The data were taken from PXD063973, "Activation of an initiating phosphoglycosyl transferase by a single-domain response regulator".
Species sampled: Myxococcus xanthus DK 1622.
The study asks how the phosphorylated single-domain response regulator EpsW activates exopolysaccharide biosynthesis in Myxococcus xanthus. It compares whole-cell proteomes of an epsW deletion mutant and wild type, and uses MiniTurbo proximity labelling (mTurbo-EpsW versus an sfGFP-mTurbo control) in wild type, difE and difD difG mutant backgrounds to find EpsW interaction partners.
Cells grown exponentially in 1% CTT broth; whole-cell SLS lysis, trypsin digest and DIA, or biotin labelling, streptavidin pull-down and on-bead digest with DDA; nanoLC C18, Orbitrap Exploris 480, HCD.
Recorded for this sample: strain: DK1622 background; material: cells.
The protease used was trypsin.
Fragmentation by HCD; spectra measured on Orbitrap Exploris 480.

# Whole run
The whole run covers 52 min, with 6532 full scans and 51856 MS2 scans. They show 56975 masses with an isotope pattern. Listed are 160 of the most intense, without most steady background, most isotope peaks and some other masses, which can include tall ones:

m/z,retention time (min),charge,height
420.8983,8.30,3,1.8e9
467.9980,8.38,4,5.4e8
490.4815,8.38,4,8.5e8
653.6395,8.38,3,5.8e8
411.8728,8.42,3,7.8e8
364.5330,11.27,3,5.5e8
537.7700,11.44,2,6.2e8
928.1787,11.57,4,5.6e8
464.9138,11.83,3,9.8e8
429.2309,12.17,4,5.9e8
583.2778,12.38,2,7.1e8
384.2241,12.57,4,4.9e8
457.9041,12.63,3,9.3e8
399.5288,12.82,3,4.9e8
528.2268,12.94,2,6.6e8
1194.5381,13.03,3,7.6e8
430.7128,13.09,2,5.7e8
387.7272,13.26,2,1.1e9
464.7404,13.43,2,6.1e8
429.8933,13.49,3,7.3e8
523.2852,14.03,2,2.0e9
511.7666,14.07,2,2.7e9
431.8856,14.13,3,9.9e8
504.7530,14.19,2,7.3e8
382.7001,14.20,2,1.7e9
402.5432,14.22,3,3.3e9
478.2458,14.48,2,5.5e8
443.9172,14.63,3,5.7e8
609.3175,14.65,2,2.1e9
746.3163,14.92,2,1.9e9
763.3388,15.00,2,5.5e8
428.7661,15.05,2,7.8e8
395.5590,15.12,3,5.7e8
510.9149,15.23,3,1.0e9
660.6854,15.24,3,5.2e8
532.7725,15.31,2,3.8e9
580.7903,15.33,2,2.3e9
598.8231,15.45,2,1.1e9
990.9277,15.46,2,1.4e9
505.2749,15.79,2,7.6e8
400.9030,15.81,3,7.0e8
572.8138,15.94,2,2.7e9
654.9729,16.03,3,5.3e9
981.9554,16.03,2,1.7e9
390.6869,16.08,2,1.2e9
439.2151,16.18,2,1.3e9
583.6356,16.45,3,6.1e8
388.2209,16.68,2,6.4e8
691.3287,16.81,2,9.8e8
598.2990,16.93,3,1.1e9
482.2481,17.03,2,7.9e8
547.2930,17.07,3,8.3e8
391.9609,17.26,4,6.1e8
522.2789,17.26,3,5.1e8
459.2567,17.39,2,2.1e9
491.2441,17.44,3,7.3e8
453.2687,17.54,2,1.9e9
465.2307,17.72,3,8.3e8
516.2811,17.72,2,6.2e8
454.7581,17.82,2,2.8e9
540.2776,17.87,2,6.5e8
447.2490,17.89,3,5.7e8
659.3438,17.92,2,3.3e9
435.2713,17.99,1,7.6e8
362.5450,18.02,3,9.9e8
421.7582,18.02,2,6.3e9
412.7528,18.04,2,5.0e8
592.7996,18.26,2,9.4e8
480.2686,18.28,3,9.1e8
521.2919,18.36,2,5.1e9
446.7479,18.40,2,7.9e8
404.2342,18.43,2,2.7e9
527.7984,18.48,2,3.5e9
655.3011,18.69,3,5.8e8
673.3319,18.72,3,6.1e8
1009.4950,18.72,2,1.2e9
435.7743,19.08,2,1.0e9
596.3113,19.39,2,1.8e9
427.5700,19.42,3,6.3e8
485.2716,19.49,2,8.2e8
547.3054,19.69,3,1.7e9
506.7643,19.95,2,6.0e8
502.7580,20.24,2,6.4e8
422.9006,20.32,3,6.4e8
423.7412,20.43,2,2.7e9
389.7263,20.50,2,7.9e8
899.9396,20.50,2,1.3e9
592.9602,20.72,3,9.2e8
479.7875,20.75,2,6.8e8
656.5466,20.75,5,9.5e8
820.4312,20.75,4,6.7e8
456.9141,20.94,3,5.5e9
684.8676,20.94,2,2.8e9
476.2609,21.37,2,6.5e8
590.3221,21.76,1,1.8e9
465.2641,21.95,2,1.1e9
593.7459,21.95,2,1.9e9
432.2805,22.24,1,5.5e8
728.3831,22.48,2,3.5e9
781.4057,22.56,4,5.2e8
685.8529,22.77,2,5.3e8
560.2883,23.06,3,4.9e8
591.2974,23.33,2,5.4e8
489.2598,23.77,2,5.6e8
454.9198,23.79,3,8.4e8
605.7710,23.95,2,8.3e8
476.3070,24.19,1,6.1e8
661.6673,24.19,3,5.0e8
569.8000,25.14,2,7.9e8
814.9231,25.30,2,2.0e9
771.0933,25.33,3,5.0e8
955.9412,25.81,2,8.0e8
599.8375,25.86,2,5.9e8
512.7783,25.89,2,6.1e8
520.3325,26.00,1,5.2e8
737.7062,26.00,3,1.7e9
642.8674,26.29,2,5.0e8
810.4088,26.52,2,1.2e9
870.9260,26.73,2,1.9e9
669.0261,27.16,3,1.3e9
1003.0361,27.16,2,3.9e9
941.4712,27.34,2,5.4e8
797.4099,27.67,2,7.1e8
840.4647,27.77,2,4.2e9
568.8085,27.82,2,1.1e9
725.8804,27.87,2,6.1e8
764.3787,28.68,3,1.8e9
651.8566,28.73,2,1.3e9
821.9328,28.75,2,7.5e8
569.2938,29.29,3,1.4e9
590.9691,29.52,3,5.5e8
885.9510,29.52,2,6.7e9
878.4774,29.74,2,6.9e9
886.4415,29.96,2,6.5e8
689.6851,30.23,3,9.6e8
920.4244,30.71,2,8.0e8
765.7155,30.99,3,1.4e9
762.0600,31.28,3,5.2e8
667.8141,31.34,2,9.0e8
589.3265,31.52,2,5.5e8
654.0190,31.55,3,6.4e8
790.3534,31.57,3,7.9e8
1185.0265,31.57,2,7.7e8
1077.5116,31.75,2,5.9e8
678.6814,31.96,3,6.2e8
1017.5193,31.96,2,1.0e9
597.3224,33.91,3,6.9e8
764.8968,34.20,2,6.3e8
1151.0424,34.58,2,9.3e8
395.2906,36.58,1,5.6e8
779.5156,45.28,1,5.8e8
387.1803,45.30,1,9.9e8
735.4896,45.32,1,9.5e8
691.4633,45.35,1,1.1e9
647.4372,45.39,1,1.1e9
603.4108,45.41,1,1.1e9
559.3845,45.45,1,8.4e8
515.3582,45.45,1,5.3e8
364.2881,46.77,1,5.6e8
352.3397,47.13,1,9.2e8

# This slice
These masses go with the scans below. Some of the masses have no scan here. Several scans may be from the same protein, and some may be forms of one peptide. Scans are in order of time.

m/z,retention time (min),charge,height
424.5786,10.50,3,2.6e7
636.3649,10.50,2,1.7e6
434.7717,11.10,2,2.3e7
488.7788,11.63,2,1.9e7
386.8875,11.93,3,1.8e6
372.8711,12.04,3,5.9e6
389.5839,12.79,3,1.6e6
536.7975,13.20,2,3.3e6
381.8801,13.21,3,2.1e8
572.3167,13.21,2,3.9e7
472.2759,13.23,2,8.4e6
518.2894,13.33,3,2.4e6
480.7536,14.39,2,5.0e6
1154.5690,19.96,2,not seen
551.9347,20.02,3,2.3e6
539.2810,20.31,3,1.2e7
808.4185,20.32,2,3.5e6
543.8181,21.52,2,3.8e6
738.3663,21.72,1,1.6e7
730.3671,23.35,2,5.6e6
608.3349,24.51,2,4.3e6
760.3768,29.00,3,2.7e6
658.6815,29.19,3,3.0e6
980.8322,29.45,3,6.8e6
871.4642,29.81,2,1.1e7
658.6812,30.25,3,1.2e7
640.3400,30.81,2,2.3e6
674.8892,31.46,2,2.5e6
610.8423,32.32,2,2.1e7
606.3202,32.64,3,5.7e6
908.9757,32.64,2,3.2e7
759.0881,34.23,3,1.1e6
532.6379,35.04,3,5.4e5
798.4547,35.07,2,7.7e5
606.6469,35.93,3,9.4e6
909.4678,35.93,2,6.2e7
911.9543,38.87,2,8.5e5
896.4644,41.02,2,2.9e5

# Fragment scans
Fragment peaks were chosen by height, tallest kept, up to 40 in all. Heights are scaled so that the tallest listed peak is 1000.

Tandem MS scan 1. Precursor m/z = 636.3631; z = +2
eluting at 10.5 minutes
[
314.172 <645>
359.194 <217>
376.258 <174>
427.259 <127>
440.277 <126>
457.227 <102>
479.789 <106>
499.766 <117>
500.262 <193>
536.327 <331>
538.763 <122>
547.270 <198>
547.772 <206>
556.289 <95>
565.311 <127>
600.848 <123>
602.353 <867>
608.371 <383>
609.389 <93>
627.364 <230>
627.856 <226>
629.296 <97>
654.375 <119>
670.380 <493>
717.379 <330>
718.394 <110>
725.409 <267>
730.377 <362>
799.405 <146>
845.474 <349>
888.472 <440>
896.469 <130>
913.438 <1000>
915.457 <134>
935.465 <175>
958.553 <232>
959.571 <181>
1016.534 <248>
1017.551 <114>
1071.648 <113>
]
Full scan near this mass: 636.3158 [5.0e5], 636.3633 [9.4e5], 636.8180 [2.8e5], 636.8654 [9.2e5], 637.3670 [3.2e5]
Peaks accounted for:
314.172 → b3
359.194 → y6²⁺
376.258 → y3
427.259 → b4
479.789 → y8²⁺
536.327 → y9²⁺
600.848 → y10²⁺
602.353 → y5
627.364 → precursor-H2O²⁺
627.856 → precursor-NH3²⁺
670.380 → b6
717.379 → y6
845.474 → y7
896.469 → b8
958.553 → y8
1071.648 → y9
Candidates, best first: {"AELLKDPETKK": "99%"}

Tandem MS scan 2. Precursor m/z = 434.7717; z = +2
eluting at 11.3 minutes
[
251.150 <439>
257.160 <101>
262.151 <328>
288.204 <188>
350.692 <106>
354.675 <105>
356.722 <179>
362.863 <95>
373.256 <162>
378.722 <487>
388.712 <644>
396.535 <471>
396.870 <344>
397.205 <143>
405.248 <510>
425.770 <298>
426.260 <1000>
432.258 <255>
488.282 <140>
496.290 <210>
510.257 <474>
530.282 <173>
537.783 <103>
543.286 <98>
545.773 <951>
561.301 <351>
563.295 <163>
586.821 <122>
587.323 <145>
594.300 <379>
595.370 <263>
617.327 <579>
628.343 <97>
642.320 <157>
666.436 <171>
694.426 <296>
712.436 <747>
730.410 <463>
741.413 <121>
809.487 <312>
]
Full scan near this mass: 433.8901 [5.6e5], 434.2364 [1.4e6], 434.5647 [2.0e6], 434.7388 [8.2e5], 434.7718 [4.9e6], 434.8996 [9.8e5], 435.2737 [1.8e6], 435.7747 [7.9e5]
Peaks accounted for: no ion series assigned
Candidates, best first: no reliable match

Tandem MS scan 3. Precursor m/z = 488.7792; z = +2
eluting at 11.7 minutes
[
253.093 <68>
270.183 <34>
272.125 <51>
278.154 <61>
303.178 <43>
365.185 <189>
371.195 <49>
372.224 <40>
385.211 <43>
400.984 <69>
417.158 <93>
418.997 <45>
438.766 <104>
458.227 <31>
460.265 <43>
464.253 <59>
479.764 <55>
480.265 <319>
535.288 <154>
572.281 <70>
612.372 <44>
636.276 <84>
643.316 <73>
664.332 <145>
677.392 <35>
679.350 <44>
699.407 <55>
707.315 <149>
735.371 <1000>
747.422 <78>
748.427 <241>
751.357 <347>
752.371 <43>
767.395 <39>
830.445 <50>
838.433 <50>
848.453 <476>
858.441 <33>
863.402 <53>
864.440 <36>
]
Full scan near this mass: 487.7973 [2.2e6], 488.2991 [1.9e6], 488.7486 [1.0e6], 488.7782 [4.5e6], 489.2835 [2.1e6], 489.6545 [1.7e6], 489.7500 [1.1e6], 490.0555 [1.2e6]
Peaks accounted for:
272.125 → int(AEA)
278.154 → y2
365.185 → y3
371.195 → int(AEAV)
385.211 → int(IAEA)
464.253 → y4
480.265 → precursor-NH3²⁺
535.288 → y5
612.372 → b6
664.332 → y6
699.407 → b7
735.371 → y7
830.445 → b8
848.453 → y8
Candidates, best first: {"KIAEAVSMK": "99%"}

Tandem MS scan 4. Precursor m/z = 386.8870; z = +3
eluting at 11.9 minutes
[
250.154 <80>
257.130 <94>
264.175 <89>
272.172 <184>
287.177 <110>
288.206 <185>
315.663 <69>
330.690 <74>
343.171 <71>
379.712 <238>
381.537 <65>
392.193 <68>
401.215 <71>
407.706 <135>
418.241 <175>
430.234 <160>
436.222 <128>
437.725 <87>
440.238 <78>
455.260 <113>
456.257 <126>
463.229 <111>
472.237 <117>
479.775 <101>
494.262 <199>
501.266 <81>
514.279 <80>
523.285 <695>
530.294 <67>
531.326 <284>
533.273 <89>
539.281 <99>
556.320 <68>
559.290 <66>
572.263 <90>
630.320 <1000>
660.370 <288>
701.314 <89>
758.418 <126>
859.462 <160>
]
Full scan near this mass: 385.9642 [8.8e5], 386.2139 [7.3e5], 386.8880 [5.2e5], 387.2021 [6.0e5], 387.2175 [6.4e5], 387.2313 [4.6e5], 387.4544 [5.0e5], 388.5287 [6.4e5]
Peaks accounted for:
315.663 → y6²⁺
379.712 → y7²⁺
401.215 → y4-NH3
418.241 → y4
430.234 → y8²⁺
479.775 → y9²⁺
514.279 → y10-H2O²⁺
523.285 → y10²⁺
533.273 → y5
630.320 → y6
758.418 → y7
859.462 → y8
Candidates, best first: {"ISVTKPDGSVR": "99%"}

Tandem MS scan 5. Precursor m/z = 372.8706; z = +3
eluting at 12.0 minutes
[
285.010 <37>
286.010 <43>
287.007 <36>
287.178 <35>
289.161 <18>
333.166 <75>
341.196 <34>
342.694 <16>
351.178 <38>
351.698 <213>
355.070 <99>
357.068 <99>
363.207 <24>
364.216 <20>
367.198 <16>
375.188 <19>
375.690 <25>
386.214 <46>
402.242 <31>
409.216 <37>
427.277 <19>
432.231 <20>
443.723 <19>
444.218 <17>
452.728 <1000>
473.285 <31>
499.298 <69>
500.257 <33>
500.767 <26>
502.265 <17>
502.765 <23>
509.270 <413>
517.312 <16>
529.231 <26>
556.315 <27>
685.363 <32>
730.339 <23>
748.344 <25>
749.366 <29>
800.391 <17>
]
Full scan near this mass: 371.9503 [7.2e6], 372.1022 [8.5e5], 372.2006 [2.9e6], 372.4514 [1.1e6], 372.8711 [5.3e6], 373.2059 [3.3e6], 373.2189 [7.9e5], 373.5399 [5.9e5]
Peaks accounted for:
287.178 → y4²⁺
342.694 → y5-H2O²⁺
351.698 → y5²⁺
367.198 → precursor-NH3³⁺
409.216 → y6²⁺
427.277 → y3-NH3
443.723 → y7-H2O²⁺
444.218 → y7-NH3²⁺
452.728 → y7²⁺
509.270 → y8²⁺
556.315 → y4-NH3
685.363 → y5-NH3
800.391 → y6-NH3
Candidates, best first: {"VISDEELRR": "99%"}

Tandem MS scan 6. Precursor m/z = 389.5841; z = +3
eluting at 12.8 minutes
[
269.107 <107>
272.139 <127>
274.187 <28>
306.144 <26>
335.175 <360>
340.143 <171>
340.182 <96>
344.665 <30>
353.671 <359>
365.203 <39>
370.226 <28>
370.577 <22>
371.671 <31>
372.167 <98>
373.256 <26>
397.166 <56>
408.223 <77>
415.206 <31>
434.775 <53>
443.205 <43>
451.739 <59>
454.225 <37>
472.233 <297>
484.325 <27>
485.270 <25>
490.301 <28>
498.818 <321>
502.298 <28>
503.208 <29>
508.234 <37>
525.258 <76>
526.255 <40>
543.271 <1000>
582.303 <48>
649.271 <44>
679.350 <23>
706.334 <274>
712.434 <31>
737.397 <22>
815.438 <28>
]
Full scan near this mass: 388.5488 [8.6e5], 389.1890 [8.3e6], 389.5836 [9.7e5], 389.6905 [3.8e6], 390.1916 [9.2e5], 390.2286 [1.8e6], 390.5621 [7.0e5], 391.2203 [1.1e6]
Peaks accounted for:
274.187 → y2
370.577 → y9³⁺
373.256 → y3
434.775 → y7²⁺
485.270 → y4-NH3
490.301 → y8-NH3²⁺
498.818 → y8²⁺
502.298 → y4
712.434 → y6
Candidates, best first: {"GLKRPIEVVR": "90%"}

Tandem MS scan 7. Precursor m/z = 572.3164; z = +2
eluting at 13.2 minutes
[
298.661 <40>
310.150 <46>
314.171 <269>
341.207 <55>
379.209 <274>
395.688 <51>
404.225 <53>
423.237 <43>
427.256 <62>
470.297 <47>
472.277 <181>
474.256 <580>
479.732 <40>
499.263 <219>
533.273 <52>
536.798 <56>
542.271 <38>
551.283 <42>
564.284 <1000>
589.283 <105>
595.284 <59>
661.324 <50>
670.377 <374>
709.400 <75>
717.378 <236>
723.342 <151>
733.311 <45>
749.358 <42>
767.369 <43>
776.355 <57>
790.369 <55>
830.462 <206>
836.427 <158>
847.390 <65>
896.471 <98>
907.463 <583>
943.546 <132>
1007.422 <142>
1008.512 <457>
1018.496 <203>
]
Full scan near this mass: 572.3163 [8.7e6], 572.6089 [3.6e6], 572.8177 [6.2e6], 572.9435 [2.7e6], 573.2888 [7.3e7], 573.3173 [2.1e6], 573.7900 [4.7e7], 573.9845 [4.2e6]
Compared with scan 1, the neutral mass is about 128.09 Da lighter. Shared peaks include that scan's b3, b4, b6 and b8. Moved by the same mass: scan 1's y5 to 474.256 (y4 here), y6 to 589.283 (y5 here), y7 to 717.378 (y6 here), y8 to 830.462 (y7 here), y9 to 943.546 (y8 here).
Peaks accounted for:
314.171 → b3
427.256 → b4
470.297 → int(LLKD)
472.277 → y8²⁺
474.256 → y4
499.263 → b9²⁺
536.798 → y9²⁺
589.283 → y5
670.377 → b6
717.378 → y6
830.462 → y7
896.471 → b8
943.546 → y8
Candidates, best first: {"AELLKDPETK": "99%"}
Looks chimeric with: LRDNPIC[+57.0215]ADQESAAR (3+, m/z 572.61): y4 404.225, y6 661.324, b6 709.400, y7 776.355, y8 847.390, y9 1007.422

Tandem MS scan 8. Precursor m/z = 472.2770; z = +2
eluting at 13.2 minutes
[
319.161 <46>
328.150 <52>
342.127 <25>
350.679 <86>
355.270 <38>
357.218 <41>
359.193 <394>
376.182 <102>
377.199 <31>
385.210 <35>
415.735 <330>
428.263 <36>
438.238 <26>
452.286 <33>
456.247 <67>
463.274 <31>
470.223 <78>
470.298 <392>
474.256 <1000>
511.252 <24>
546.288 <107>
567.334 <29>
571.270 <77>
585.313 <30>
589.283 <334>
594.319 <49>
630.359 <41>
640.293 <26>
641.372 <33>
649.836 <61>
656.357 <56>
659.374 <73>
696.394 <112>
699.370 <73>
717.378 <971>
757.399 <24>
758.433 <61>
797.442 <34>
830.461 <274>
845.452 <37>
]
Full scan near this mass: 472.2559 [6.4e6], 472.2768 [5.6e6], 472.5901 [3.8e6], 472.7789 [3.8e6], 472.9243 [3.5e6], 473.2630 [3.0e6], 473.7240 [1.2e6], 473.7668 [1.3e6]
Relative to scan 7, this peptide measures about 200.08 Da lighter. The two peak together, so the shorter may have broken off the longer in the ion source. Shared peaks include scan 7's y4, y5, y6 and y7. Shifted by that mass: that scan's b6 to 470.298 (b4 here), b8 to 696.394 (b6 here).
Peaks accounted for:
328.150 → int(PET)
342.127 → int(DPE)
350.679 → y6-NH3²⁺
355.270 → b3
359.193 → y6²⁺
377.199 → y3
415.735 → y7²⁺
452.286 → b4-H2O
456.247 → y4-H2O
463.274 → precursor-H2O²⁺
470.223 → int(KDPE)
470.298 → b4
474.256 → y4
571.270 → y5-H2O
589.283 → y5
696.394 → b6
699.370 → y6-H2O
717.378 → y6
797.442 → b7
830.461 → y7
Candidates, best first: {"LLKDPETK": "99%"}

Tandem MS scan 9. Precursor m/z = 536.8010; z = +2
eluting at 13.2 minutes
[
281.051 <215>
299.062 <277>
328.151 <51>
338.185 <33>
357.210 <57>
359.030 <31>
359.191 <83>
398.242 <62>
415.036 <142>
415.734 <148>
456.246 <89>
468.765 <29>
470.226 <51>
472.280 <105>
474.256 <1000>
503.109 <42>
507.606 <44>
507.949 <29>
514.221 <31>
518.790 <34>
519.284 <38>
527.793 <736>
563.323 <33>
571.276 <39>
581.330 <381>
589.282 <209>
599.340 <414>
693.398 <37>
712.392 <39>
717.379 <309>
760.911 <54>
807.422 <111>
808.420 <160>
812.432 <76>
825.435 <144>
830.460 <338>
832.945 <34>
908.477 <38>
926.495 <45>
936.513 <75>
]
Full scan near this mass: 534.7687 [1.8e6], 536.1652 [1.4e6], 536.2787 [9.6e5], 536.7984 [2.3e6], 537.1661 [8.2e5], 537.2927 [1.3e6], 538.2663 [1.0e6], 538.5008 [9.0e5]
Relative to scan 7, the neutral mass is about 71.03 Da lighter. The two peak together, so the shorter may have broken off the longer in the ion source. The peaks in common include that scan's y4, y5, y6, y7 and y8²⁺. Shifted by that mass: that scan's b6 to 599.340 (b5 here), b8 to 825.435 (b7 here).
Peaks accounted for:
328.151 → int(PET)
357.210 → int(LKD)
359.191 → y6²⁺
415.734 → y7²⁺
456.246 → y4-H2O
470.226 → int(KDPE)
472.280 → y8²⁺
474.256 → y4
527.793 → precursor-H2O²⁺
571.276 → y5-H2O
581.330 → b5-H2O
589.282 → y5
599.340 → b5
717.379 → y6
807.422 → b7-H2O
825.435 → b7
830.460 → y7
908.477 → b8-H2O
Candidates, best first: {"ELLKDPETK": "90%"}

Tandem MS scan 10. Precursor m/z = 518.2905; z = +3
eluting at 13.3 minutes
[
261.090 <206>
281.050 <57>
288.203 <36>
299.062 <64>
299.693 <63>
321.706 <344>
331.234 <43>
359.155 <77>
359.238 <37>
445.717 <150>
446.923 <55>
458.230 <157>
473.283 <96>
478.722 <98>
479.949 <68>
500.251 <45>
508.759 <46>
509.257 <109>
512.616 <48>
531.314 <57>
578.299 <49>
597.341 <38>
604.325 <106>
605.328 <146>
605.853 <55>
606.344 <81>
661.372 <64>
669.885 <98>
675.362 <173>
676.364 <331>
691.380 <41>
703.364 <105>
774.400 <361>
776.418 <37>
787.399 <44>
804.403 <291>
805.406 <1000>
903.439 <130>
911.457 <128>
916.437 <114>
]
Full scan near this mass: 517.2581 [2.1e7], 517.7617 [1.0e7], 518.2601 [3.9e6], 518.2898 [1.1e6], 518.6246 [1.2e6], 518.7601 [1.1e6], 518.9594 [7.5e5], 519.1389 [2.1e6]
Peaks accounted for:
321.706 → y5²⁺
446.923 → y11³⁺
479.949 → y12³⁺
512.616 → precursor-NH3³⁺
597.341 → y10-NH3²⁺
605.853 → y10²⁺
661.372 → y11-NH3²⁺
669.885 → y11²⁺
911.457 → b8
Candidates, best first: {"DVQTVRPDTPLRR": "90%"}
Looks chimeric with: TQEAMNAIR (2+, m/z 517.26): y2 288.203, b3 359.155, y3 359.238, y4 473.283, y5 604.325, y6 675.362, y7 804.403

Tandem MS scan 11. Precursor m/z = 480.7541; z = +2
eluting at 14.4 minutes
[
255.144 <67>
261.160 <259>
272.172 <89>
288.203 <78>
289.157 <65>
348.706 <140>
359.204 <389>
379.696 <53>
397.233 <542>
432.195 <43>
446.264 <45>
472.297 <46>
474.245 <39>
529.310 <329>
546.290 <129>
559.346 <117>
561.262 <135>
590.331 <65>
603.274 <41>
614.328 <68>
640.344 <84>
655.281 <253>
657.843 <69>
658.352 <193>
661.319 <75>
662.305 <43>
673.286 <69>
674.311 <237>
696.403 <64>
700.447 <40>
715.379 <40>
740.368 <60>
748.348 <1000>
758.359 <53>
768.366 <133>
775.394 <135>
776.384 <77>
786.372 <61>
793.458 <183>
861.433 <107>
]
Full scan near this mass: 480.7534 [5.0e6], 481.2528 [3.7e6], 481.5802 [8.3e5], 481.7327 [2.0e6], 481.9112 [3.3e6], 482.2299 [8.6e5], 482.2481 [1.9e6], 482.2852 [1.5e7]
Peaks accounted for:
288.203 → y2
546.290 → y4
661.319 → y5
748.348 → y6
861.433 → y7
Candidates, best first: {"VISDEELR": "99%"}

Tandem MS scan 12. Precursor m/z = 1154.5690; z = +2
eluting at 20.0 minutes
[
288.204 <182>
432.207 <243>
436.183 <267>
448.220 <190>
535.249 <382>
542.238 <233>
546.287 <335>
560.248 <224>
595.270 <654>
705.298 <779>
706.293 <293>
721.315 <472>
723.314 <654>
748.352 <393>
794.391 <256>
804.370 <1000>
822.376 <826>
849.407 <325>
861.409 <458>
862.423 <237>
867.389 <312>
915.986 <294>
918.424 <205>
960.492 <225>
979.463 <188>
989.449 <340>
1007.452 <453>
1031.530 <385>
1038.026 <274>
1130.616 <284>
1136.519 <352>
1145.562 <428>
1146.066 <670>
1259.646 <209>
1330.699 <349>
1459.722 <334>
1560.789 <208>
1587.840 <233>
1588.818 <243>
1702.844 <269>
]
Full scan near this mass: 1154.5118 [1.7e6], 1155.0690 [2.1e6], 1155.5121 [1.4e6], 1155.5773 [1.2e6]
Against scan 11, the neutral mass is about 1347.63 Da heavier. Recurring here: that scan's y2, y4 and y6.
Peaks accounted for:
288.204 → y2
546.287 → y4
721.315 → b6
748.352 → y6
849.407 → b7
915.986 → y16²⁺
960.492 → y8
1031.530 → y9
1130.616 → y10
1145.562 → precursor-H2O²⁺
1146.066 → precursor-NH3²⁺
1259.646 → y11
1330.699 → y12
1459.722 → y13
1560.789 → b14
1587.840 → y14
1702.844 → y15
Candidates, best first: {"YAQDKDKEAEVAVISDEELR": "99%"}

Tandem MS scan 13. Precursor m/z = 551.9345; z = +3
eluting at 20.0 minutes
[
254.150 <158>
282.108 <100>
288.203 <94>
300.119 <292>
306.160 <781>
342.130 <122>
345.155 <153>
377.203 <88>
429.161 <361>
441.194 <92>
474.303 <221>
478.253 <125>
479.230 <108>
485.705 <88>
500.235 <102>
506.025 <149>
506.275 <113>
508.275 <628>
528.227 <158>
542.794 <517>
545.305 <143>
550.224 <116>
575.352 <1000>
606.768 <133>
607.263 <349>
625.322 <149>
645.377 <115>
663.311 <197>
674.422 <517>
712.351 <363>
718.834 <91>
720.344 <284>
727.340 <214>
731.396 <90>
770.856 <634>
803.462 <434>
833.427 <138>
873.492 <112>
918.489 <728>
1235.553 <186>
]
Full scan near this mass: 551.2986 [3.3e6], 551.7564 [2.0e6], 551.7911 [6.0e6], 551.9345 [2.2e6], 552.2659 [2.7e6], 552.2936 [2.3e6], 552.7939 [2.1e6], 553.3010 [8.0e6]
Peaks accounted for:
306.160 → y2
485.705 → y7²⁺
550.224 → y8²⁺
606.768 → y9²⁺
663.311 → y10²⁺
727.340 → y11²⁺
770.856 → y12²⁺
Candidates, best first: {"ISQLLEDRDYDMR": "99%"}
Looks chimeric with: SPDEVTSVLR (2+, m/z 551.79): y2 288.203, b3 300.119, b4 429.161, y4 474.303, b5 528.227, y5 575.352, y6 674.422, y7 803.462, y8 918.489

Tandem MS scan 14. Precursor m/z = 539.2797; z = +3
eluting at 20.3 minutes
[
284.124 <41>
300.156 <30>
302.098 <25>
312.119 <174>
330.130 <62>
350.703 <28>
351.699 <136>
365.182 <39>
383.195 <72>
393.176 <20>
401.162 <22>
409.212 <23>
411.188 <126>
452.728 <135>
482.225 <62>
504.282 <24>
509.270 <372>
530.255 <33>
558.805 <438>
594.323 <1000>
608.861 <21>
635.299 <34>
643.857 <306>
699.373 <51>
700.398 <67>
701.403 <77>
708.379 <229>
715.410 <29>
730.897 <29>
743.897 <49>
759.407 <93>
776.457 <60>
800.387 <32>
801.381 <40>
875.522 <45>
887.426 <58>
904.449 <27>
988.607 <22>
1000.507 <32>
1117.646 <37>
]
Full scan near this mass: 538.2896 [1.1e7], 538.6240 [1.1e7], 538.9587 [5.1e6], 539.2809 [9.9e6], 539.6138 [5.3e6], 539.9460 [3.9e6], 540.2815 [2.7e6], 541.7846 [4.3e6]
Against scan 5, the neutral mass is about 499.23 Da heavier. Recurring here: that scan's y5²⁺, y6²⁺, y7²⁺ and y8²⁺.
Peaks accounted for:
300.156 → int(AEV)
312.119 → b3-H2O
330.130 → b3
351.699 → y5²⁺
409.212 → y6²⁺
411.188 → b4-H2O
452.728 → y7²⁺
482.225 → b5-H2O
509.270 → y8²⁺
558.805 → y9²⁺
594.323 → y10²⁺
643.857 → y11²⁺
699.373 → y12-H2O²⁺
708.379 → y12²⁺
743.897 → y13²⁺
800.387 → y6-NH3
887.426 → y7-NH3
904.449 → y7
1000.507 → y8-NH3
Candidates, best first: {"EAEVAVISDEELRR": "99%"}

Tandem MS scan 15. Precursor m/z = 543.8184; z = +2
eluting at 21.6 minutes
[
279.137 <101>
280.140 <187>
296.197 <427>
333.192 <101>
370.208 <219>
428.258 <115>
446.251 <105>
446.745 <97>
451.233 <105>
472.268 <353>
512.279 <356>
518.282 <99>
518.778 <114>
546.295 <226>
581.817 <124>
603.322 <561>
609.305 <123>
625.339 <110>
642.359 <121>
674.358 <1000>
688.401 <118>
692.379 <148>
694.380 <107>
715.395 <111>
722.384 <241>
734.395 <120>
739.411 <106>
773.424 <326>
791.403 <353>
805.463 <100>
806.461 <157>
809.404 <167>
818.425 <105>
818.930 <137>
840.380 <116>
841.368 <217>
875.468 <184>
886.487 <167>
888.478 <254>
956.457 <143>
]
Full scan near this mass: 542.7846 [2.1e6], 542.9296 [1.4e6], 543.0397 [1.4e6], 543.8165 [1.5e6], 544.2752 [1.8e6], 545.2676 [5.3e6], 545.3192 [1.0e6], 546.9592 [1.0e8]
Peaks accounted for:
296.197 → b3-H2O
546.295 → y6
603.322 → y7
674.358 → y8
694.380 → b9-H2O
773.424 → y9
Candidates, best first: {"LSLVAGGGGLSR": "90%"}

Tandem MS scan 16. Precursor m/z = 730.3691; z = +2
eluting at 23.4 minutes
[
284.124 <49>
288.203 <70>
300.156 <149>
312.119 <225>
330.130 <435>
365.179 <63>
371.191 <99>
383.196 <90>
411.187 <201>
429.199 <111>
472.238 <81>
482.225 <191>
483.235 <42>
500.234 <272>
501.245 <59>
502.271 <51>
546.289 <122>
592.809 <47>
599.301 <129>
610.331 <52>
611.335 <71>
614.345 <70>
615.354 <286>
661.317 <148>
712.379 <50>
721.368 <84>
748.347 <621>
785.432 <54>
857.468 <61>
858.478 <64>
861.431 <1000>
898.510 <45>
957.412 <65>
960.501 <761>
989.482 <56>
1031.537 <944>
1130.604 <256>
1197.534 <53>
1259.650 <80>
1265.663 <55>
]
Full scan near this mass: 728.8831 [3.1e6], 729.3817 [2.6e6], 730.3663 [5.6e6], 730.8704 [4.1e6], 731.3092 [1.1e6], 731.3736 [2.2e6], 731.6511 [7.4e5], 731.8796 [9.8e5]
Against scan 11, this peptide measures about 499.23 Da heavier. Recurring here: that scan's y2, y4, y5, y6 and y7.
Peaks accounted for:
288.203 → y2
300.156 → int(AEV)
312.119 → b3-H2O
330.130 → b3
371.191 → int(AEVA)
411.187 → b4-H2O
429.199 → b4
472.238 → y8-NH3²⁺
482.225 → b5-H2O
500.234 → b5
546.289 → y4
599.301 → b6
661.317 → y5
721.368 → precursor-H2O²⁺
748.347 → y6
861.431 → y7
960.501 → y8
1031.537 → y9
1130.604 → y10
1259.650 → y11
Candidates, best first: {"EAEVAVISDEELR": "99%"}
Looks chimeric with: HGGFYLGSIGGPAAR (2+, m/z 730.38): y9 785.432, y10 898.510, b10 989.482, y13 1265.663

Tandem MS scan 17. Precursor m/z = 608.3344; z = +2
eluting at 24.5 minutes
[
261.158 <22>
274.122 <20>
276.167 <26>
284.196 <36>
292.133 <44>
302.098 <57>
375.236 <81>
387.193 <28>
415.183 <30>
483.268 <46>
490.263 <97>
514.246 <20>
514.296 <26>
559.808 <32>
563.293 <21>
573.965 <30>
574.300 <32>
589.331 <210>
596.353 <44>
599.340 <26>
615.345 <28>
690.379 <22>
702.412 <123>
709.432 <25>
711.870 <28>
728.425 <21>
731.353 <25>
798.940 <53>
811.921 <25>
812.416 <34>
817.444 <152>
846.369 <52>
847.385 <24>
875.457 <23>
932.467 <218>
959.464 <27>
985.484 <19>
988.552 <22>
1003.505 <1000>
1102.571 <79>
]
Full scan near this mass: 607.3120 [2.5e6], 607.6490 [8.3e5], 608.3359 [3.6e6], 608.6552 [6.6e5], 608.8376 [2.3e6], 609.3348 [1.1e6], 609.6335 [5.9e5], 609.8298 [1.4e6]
Peaks accounted for:
276.167 → y2
284.196 → b3
302.098 → int(ADD)
375.236 → y3
415.183 → int(ADDI)
490.263 → y4
514.246 → b5
589.331 → y5
702.412 → y6
817.444 → y7
932.467 → y8
985.484 → y9-H2O
1003.505 → y9
1102.571 → y10
Candidates, best first: {"LVADDIVDVTR": "99%"}

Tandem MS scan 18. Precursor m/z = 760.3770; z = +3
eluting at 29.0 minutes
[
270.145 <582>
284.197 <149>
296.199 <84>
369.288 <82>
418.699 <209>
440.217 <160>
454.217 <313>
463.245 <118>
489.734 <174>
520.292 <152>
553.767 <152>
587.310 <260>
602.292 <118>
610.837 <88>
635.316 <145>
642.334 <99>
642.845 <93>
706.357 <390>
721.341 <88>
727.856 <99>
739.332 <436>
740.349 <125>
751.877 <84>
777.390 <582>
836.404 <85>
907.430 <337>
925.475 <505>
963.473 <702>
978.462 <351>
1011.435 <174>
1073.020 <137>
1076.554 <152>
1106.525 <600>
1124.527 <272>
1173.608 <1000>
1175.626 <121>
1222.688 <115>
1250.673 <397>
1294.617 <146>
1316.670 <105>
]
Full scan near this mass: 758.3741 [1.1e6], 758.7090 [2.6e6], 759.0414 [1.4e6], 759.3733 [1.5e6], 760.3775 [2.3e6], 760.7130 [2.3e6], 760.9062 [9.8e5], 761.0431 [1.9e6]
Peaks accounted for:
418.699 → b9²⁺
454.217 → b10²⁺
489.734 → b11²⁺
520.292 → y4
553.767 → b12²⁺
587.310 → y10²⁺
602.292 → b13²⁺
635.316 → y5
642.334 → y11-H2O²⁺
706.357 → y6
739.332 → b8
751.877 → b15²⁺
777.390 → y7
836.404 → b9
907.430 → b10
963.473 → y8
978.462 → b11
1076.554 → y9
1106.525 → b12
1173.608 → y10
1316.670 → b14
Candidates, best first: {"AAATHATDPAAQPLWAADIMTR": "99%"}

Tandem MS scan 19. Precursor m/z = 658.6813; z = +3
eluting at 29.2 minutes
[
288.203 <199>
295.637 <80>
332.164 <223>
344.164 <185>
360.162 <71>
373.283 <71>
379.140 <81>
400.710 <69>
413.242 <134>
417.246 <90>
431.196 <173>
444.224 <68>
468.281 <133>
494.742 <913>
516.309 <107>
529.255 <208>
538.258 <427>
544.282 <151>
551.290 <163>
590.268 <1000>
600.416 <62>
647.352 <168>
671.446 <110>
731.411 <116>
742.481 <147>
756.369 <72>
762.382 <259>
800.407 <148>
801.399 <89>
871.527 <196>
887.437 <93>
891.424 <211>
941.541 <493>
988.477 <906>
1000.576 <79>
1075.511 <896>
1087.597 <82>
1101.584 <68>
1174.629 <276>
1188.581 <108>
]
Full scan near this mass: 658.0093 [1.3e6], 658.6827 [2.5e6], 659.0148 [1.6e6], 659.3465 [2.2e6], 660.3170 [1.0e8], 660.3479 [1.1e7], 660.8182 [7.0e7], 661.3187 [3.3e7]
Peaks accounted for:
295.637 → b5²⁺
344.164 → b6²⁺
373.283 → y3
400.710 → b7²⁺
444.224 → b8²⁺
590.268 → b5
600.416 → y5
671.446 → y6
742.481 → y7
800.407 → b7
871.527 → y8
887.437 → b8
1000.576 → y9
1087.597 → y10
1174.629 → y11
Candidates, best first: {"RN[+0.9840]GFNPLSSEEAANILIK": "80%", "RNGFN[+0.9840]PLSSEEAANILIK": "15%"}
The site of the modification is ambiguous.

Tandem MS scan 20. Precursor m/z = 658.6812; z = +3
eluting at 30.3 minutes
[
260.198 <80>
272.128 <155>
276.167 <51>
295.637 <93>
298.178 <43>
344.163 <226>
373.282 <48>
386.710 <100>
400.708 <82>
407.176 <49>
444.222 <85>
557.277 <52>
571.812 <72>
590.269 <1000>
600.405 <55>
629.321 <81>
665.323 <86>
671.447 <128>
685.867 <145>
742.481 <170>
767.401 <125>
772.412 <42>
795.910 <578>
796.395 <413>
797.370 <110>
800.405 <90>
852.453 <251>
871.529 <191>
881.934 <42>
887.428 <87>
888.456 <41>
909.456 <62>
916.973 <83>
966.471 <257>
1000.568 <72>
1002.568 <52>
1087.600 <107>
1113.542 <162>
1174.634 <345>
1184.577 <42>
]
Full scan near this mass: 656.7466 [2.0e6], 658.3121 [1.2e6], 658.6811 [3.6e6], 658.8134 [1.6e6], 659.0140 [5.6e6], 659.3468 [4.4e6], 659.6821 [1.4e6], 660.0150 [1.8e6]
Peaks accounted for:
260.198 → y2
295.637 → b5²⁺
298.178 → int(PLS)
344.163 → b6²⁺
373.282 → y3
400.708 → b7²⁺
444.222 → b8²⁺
590.269 → b5
600.405 → y5
671.447 → y6
742.481 → y7
772.412 → a7
800.405 → b7
871.529 → y8
887.428 → b8
909.456 → y17²⁺
1000.568 → y9
1087.600 → y10
1174.634 → y11
Candidates, best first: {"RN[+0.9840]GFNPLSSEEAANILIK": "80%", "RNGFN[+0.9840]PLSSEEAANILIK": "15%"}
The site of the modification is ambiguous.

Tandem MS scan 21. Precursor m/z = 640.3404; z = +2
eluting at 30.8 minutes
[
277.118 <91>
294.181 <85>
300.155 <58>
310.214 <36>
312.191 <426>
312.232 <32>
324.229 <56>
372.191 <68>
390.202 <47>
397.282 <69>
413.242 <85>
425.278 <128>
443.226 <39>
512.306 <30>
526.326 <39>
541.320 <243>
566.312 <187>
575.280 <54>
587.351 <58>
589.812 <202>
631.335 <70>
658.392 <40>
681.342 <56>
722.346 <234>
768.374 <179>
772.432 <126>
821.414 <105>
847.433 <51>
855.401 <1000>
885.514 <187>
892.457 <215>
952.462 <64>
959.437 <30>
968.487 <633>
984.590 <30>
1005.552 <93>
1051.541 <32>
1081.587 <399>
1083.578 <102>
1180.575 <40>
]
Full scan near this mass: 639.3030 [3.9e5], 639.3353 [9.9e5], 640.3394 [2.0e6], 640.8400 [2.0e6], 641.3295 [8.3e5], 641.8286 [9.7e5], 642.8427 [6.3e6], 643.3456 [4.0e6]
Peaks accounted for:
294.181 → b3-H2O
312.191 → b3
324.229 → int(PLL)
397.282 → a4
425.278 → b4
512.306 → b5
566.312 → y4
589.812 → y10²⁺
631.335 → precursor-H2O²⁺
681.342 → y5
768.374 → y6
855.401 → y7
968.487 → y8
1081.587 → y9
Candidates, best first: {"TPLLSSDFIMR": "99%"}
Looks chimeric with: EFIAVFEEAAR (2+, m/z 641.33): b2 277.118, b3 390.202, y5 575.280, y6 722.346, y7 821.414, y8 892.457

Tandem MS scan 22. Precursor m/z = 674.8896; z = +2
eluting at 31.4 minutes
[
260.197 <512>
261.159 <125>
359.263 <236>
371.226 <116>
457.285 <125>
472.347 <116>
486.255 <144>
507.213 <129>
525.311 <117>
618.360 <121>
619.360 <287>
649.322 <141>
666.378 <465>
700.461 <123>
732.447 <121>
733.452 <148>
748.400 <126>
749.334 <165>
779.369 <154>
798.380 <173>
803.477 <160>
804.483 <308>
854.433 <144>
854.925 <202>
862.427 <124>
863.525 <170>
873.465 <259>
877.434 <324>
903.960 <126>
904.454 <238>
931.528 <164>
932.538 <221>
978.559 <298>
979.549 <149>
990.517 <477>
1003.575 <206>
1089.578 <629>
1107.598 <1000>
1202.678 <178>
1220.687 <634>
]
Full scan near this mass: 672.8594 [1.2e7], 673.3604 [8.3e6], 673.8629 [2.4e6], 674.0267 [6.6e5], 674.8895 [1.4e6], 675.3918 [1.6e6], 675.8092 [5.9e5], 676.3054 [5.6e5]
Peaks accounted for:
260.197 → y2
359.263 → y3
371.226 → b3
472.347 → y4
486.255 → b4
507.213 → int(EDYV)
649.322 → b5
666.378 → precursor-NH3²⁺
700.461 → y6
748.400 → b6
863.525 → y7
877.434 → b7
978.559 → y8
990.517 → b8
1089.578 → b9
1107.598 → y9
1202.678 → b10
1220.687 → y10
Candidates, best first: {"KLEDYVELVLK": "99%"}

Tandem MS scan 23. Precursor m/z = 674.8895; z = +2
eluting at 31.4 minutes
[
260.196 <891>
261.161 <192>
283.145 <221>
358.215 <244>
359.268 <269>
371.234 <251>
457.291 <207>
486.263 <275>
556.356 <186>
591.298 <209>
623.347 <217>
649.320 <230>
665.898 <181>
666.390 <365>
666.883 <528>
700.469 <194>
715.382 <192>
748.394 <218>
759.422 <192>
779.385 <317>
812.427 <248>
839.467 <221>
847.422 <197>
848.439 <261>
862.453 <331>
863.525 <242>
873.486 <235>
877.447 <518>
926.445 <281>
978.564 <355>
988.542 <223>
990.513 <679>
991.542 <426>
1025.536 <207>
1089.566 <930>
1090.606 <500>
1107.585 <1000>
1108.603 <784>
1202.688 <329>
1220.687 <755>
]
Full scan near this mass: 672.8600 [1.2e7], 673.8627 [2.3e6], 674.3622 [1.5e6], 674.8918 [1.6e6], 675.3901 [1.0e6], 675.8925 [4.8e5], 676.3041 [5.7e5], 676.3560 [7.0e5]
The same precursor as scan 22 and at about the same time. Shared peaks include scan 22's b10, y2, y3, y6, y7, y8, y9 and y10.
Peaks accounted for:
260.196 → y2
359.268 → y3
371.234 → b3
486.263 → b4
649.320 → b5
665.898 → precursor-H2O²⁺
666.390 → precursor-NH3²⁺
700.469 → y6
748.394 → b6
863.525 → y7
877.447 → b7
978.564 → y8
990.513 → b8
1089.566 → b9
1107.585 → y9
1202.688 → b10
1220.687 → y10
Candidates, best first: {"KLEDYVELVLK": "99%"}

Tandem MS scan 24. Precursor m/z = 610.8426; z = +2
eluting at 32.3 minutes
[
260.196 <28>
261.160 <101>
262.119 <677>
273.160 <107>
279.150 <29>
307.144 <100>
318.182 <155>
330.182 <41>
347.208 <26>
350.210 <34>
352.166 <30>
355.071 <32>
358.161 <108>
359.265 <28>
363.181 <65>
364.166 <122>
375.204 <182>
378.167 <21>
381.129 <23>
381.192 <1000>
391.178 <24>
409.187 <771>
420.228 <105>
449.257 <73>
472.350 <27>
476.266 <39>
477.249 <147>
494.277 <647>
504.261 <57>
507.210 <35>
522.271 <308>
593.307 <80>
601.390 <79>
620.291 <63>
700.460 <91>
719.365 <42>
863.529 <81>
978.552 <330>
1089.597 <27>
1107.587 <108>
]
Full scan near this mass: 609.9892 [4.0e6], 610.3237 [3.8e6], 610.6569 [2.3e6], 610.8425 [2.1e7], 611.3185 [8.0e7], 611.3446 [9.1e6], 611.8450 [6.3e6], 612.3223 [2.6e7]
Compared with scan 23, this peptide measures about 128.09 Da lighter. Recurring here: scan 23's y2, y3, y6, y7, y8 and y9. Shifted by that mass: that scan's b4 to 358.161 (b3 here), b6 to 620.291 (b5 here).
Peaks accounted for:
260.196 → y2
358.161 → b3
359.265 → y3
472.350 → y4
601.390 → y5
620.291 → b5
700.460 → y6
863.529 → y7
978.552 → y8
1089.597 → y9-H2O
1107.587 → y9
Candidates, best first: {"LEDYVELVLK": "99%"}

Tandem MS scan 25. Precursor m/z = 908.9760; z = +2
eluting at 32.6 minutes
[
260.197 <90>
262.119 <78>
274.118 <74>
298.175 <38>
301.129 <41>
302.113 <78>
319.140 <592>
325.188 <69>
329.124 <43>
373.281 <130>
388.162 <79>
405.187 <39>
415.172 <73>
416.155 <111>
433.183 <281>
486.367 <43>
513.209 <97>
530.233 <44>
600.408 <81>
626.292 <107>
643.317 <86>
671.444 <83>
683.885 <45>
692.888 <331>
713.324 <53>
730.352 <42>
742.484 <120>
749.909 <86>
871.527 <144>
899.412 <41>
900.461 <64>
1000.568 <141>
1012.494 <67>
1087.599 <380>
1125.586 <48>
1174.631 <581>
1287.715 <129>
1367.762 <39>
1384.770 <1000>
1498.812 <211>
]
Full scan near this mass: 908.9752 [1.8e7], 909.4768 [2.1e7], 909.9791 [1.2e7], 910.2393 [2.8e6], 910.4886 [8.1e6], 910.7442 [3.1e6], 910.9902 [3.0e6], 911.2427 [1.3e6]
Peaks accounted for:
260.197 → y2
262.119 → int(FN)
298.175 → int(PLS)
301.129 → b3-H2O
302.113 → b3-NH3
319.140 → b3
325.188 → int(NPL)
373.281 → y3
405.187 → a4
415.172 → b4-H2O
416.155 → b4-NH3
433.183 → b4
486.367 → y4
513.209 → b5-NH3
530.233 → b5
600.408 → y5
626.292 → b6-NH3
643.317 → b6
671.444 → y6
683.885 → y13-H2O²⁺
692.888 → y13²⁺
713.324 → b7-NH3
730.352 → b7
742.484 → y7
749.909 → y14²⁺
871.527 → y8
900.461 → precursor-NH3²⁺
1000.568 → y9
1087.599 → y10
1174.631 → y11
1287.715 → y12
1384.770 → y13
1498.812 → y14
Candidates, best first: {"NGFNPLSSEEAANILIK": "99%"}

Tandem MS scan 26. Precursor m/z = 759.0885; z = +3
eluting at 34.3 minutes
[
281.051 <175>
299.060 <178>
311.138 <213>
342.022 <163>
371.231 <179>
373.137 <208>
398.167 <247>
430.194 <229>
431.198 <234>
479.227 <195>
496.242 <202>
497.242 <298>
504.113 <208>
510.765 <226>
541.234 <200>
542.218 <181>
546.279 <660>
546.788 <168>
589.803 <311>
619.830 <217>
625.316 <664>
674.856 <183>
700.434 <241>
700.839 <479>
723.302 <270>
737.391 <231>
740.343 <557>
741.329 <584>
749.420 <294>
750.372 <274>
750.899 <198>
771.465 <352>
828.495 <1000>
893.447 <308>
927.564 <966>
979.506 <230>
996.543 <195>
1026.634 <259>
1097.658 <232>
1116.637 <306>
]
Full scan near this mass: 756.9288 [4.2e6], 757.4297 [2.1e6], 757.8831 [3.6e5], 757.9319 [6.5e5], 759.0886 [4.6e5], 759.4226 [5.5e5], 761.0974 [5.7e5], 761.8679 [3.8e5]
Peaks accounted for:
589.803 → b11²⁺
625.316 → b12²⁺
674.856 → b13²⁺
700.434 → y6
771.465 → y7
828.495 → y8
927.564 → y9
979.506 → b9
1026.634 → y10
1097.658 → y11
Candidates, best first: {"ASPDQRPQVAQAVVGAGLELLR": "90%"}

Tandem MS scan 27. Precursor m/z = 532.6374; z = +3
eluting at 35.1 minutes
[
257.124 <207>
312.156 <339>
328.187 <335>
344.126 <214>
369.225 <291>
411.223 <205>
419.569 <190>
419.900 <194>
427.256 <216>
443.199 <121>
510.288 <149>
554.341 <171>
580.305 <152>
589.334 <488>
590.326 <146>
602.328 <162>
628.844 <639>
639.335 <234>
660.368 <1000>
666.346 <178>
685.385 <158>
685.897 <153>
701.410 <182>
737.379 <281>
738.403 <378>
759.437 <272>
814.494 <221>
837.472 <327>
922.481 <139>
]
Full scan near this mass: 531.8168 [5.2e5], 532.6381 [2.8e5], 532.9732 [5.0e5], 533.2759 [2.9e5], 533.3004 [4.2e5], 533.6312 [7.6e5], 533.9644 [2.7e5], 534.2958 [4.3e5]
Peaks accounted for:
312.156 → int(PVD)
328.187 → b3
411.223 → int(DVVP)
427.256 → b4
589.334 → y5
660.368 → y6
738.403 → b7
759.437 → y7
837.472 → b8
Candidates, best first: {"LDVVPVDVVASEVVR": "90%"}

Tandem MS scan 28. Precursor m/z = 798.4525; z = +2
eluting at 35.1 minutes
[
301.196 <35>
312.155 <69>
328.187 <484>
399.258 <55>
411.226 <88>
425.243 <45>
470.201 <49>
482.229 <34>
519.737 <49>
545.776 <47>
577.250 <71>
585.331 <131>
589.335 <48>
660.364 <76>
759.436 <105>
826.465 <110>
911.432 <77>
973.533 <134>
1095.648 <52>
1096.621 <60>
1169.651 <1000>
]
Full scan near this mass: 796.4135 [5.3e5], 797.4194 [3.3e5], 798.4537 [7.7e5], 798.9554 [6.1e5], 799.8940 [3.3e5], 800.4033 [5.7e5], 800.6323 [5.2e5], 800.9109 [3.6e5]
The same neutral mass as scan 27, in a different charge state and at about the same time. The peaks in common include scan 27's b3, y5, y6 and y7.
Peaks accounted for:
312.155 → int(PVD)
328.187 → b3
411.226 → int(DVVP)
585.331 → y11²⁺
589.335 → y5
660.364 → y6
759.436 → y7
973.533 → y9
1169.651 → y11
Candidates, best first: {"LDVVPVDVVASEVVR": "90%"}

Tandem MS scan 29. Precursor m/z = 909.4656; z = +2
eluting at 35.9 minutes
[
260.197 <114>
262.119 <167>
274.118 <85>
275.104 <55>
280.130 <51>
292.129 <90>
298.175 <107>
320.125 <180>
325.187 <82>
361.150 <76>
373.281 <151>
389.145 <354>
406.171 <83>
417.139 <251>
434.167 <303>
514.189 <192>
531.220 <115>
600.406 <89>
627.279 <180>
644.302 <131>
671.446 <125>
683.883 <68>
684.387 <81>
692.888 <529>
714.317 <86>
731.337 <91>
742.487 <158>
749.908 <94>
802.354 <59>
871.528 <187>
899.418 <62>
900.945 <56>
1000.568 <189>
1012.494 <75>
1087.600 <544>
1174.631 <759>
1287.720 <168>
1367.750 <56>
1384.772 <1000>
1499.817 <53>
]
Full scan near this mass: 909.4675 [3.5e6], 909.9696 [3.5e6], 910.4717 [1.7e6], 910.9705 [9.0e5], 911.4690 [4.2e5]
Compared with scan 25, the neutral mass is about 0.98 Da heavier. Shared peaks include that scan's y8, y9, y10, y11, y12, y13, y13²⁺ and y14²⁺. Shifted by that mass: scan 25's b3 to 320.125, b4 to 434.167, b5 to 531.220, b6 to 644.302, b7 to 731.337.
Peaks accounted for:
260.197 → y2
262.119 → int(FN)
292.129 → a3
298.175 → int(PLS)
320.125 → b3
325.187 → int(NPL)
373.281 → y3
406.171 → a4
417.139 → b4-NH3
434.167 → b4
514.189 → b5-NH3
531.220 → b5
600.406 → y5
627.279 → b6-NH3
644.302 → b6
671.446 → y6
683.883 → y13-H2O²⁺
684.387 → y13-H2O²⁺ 13C
692.888 → y13²⁺
714.317 → b7-NH3
731.337 → b7
742.487 → y7
749.908 → y14²⁺
871.528 → y8
1000.568 → y9
1087.600 → y10
1174.631 → y11
1287.720 → y12
1367.750 → y13-NH3
1384.772 → y13
Candidates, best first: {"N[+0.9840]GFNPLSSEEAANILIK": "85%"}

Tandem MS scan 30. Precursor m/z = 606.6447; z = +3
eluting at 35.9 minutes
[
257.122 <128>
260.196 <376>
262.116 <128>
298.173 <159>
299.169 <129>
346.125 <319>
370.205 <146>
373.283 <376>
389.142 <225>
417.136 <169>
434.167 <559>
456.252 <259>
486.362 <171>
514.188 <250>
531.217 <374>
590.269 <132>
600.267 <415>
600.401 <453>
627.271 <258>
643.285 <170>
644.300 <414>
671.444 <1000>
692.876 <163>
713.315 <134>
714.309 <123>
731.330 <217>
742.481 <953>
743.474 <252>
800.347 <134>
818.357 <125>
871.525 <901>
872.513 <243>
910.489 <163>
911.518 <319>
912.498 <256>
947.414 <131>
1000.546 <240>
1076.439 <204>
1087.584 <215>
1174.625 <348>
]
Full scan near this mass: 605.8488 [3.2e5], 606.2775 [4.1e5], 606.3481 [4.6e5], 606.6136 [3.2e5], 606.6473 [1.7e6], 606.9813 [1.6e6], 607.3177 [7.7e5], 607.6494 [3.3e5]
The same neutral mass as scan 29, in a different charge state and at about the same time. Shared peaks include scan 29's y5, y6, y7, y8, y9, y10, y11 and y13²⁺.
Peaks accounted for:
257.122 → int(AAN)
260.196 → y2
262.116 → int(FN)
298.173 → int(PLS)
299.169 → int(ANI)
346.125 → int(SEE)
370.205 → int(AANI)
373.283 → y3
417.136 → b4-NH3
434.167 → b4
486.362 → y4
514.188 → b5-NH3
531.217 → b5
600.401 → y5
627.271 → b6-NH3
643.285 → int(PLSSEE)
644.300 → b6
671.444 → y6
692.876 → y13²⁺
713.315 → b7-H2O
714.309 → b7-NH3
731.330 → b7
742.481 → y7
800.347 → b8-H2O
818.357 → b8
871.525 → y8
947.414 → b9
1000.546 → y9
1076.439 → b10
1087.584 → y10
1174.625 → y11
Candidates, best first: {"N[+0.9840]GFNPLSSEEAANILIK": "90%", "NGFN[+0.9840]PLSSEEAANILIK": "5%"}
The site of the modification is ambiguous.

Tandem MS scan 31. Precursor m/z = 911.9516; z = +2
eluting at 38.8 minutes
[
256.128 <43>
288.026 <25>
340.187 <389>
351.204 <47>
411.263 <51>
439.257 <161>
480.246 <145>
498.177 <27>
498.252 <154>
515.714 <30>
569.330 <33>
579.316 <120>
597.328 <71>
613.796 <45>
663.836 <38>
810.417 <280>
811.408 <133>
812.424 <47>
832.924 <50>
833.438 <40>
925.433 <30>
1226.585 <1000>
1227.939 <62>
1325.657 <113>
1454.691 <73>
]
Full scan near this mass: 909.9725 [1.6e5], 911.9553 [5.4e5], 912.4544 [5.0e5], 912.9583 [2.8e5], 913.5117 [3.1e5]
Peaks accounted for:
256.128 → b3
340.187 → int(PLE)
351.204 → b4-H2O
439.257 → int(PLEV)
480.246 → b5-H2O
498.252 → b5
569.330 → a6
579.316 → b6-H2O
597.328 → b6
613.796 → y10²⁺
810.417 → y6
832.924 → y14²⁺
925.433 → y7
1226.585 → y10
1325.657 → y11
1454.691 → y12
Candidates, best first: {"SAPLEVPGFDPFEYVR": "90%"}

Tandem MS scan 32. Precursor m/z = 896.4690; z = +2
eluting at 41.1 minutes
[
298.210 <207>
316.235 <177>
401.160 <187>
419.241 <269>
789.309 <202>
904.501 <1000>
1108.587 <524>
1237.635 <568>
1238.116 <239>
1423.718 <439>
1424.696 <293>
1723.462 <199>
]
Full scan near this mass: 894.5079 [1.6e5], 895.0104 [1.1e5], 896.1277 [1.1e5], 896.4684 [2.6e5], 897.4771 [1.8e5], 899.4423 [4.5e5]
Peaks accounted for:
298.210 → b3
419.241 → y3
904.501 → y7
1108.587 → y9
1237.635 → y10
1423.718 → y12
Candidates, best first: {"LALADAEGFPFLQPFR": "90%"}

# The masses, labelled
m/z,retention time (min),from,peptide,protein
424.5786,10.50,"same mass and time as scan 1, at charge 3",AELLKDPETKK,Uncharacterized protein (Q1CVS6)
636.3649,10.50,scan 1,AELLKDPETKK,Uncharacterized protein (Q1CVS6)
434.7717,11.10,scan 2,unknown,-
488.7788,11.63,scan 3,KIAEAVSMK,Uncharacterized protein (Q1CVS6)
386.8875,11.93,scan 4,ISVTKPDGSVR,Lipoprotein (Q1DA32)
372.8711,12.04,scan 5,VISDEELRR,Uncharacterized protein (Q1CVS6)
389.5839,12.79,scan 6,GLKRPIEVVR,Uncharacterized protein (Q1CVS6)
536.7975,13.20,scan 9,ELLKDPETK,Uncharacterized protein (Q1CVS6)
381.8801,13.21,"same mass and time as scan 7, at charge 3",AELLKDPETK,Uncharacterized protein (Q1CVS6)
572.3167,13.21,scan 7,AELLKDPETK,Uncharacterized protein (Q1CVS6)
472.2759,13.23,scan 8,LLKDPETK,Uncharacterized protein (Q1CVS6)
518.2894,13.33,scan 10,DVQTVRPDTPLRR,CBS domain protein (Q1D4L2)
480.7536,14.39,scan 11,VISDEELR,Uncharacterized protein (Q1CVS6)
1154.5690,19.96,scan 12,YAQDKDKEAEVAVISDEELR,Uncharacterized protein (Q1CVS6)
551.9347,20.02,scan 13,ISQLLEDRDYDMR,hprK
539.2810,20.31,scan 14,EAEVAVISDEELRR,Uncharacterized protein (Q1CVS6)
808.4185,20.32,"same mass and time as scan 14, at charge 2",EAEVAVISDEELRR,Uncharacterized protein (Q1CVS6)
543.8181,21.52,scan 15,LSLVAGGGGLSR,hprK
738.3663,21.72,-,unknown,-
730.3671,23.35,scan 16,EAEVAVISDEELR,Uncharacterized protein (Q1CVS6)
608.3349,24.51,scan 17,LVADDIVDVTR,hprK
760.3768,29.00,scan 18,AAATHATDPAAQPLWAADIMTR,CBS domain protein (Q1D4L2)
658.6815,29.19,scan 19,RN[+0.9840]GFNPLSSEEAANILIK (site uncertain),Uncharacterized protein (Q1CVS6)
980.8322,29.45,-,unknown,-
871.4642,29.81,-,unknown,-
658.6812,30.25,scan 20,RN[+0.9840]GFNPLSSEEAANILIK (site uncertain),Uncharacterized protein (Q1CVS6)
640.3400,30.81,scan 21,TPLLSSDFIMR,hprK
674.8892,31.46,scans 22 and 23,KLEDYVELVLK,Uncharacterized protein (Q1CVS6)
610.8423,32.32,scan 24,LEDYVELVLK,Uncharacterized protein (Q1CVS6)
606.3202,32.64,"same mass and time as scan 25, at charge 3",NGFNPLSSEEAANILIK,Uncharacterized protein (Q1CVS6)
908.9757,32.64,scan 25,NGFNPLSSEEAANILIK,Uncharacterized protein (Q1CVS6)
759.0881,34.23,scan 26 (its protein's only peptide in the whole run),ASPDQRPQVAQAVVGAGLELLR,"ABC transporter, ATP-binding protein (Q1DC24) (rests on one peptide)"
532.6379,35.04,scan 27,LDVVPVDVVASEVVR,Phospholipid/glycerol acyltransferase domain-containing protein (Q1DBP6)
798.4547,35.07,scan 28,LDVVPVDVVASEVVR,Phospholipid/glycerol acyltransferase domain-containing protein (Q1DBP6)
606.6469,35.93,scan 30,N[+0.9840]GFNPLSSEEAANILIK (site uncertain),Uncharacterized protein (Q1CVS6)
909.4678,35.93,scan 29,N[+0.9840]GFNPLSSEEAANILIK,Uncharacterized protein (Q1CVS6)
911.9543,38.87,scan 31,SAPLEVPGFDPFEYVR,Phospholipid/glycerol acyltransferase domain-containing protein (Q1DBP6)
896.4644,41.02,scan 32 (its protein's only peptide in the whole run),LALADAEGFPFLQPFR,MnmC-like methyltransferase domain-containing protein (Q1D3M1) (rests on one peptide)

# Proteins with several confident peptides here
- Scans 1, 3, 5, 6, 7, 8, 9, 11, 12, 14, 16, 19, 20, 22, 23, 24, 25, 29 and 30: 15 peptides of Uncharacterized protein (MXAN_7390, Q1CVS6). These scans cover residues 33-109 of its 176 residues.
- Scans 10 and 18: 2 peptides of CBS domain protein (MXAN_4236, Q1D4L2). These scans cover residues 56-90 of its 143 residues.
- Scans 13, 15, 17 and 21: 4 peptides of HPr kinase/phosphorylase (hprK, Q1CY36). These scans cover residues 6-30, 117-127 and 178-188 of its 321 residues.
- Scans 27, 28 and 31: 2 peptides of Phospholipid/glycerol acyltransferase domain-containing protein (MXAN_1675, Q1DBP6). These scans cover residues 263-277 and 395-410 of its 868 residues.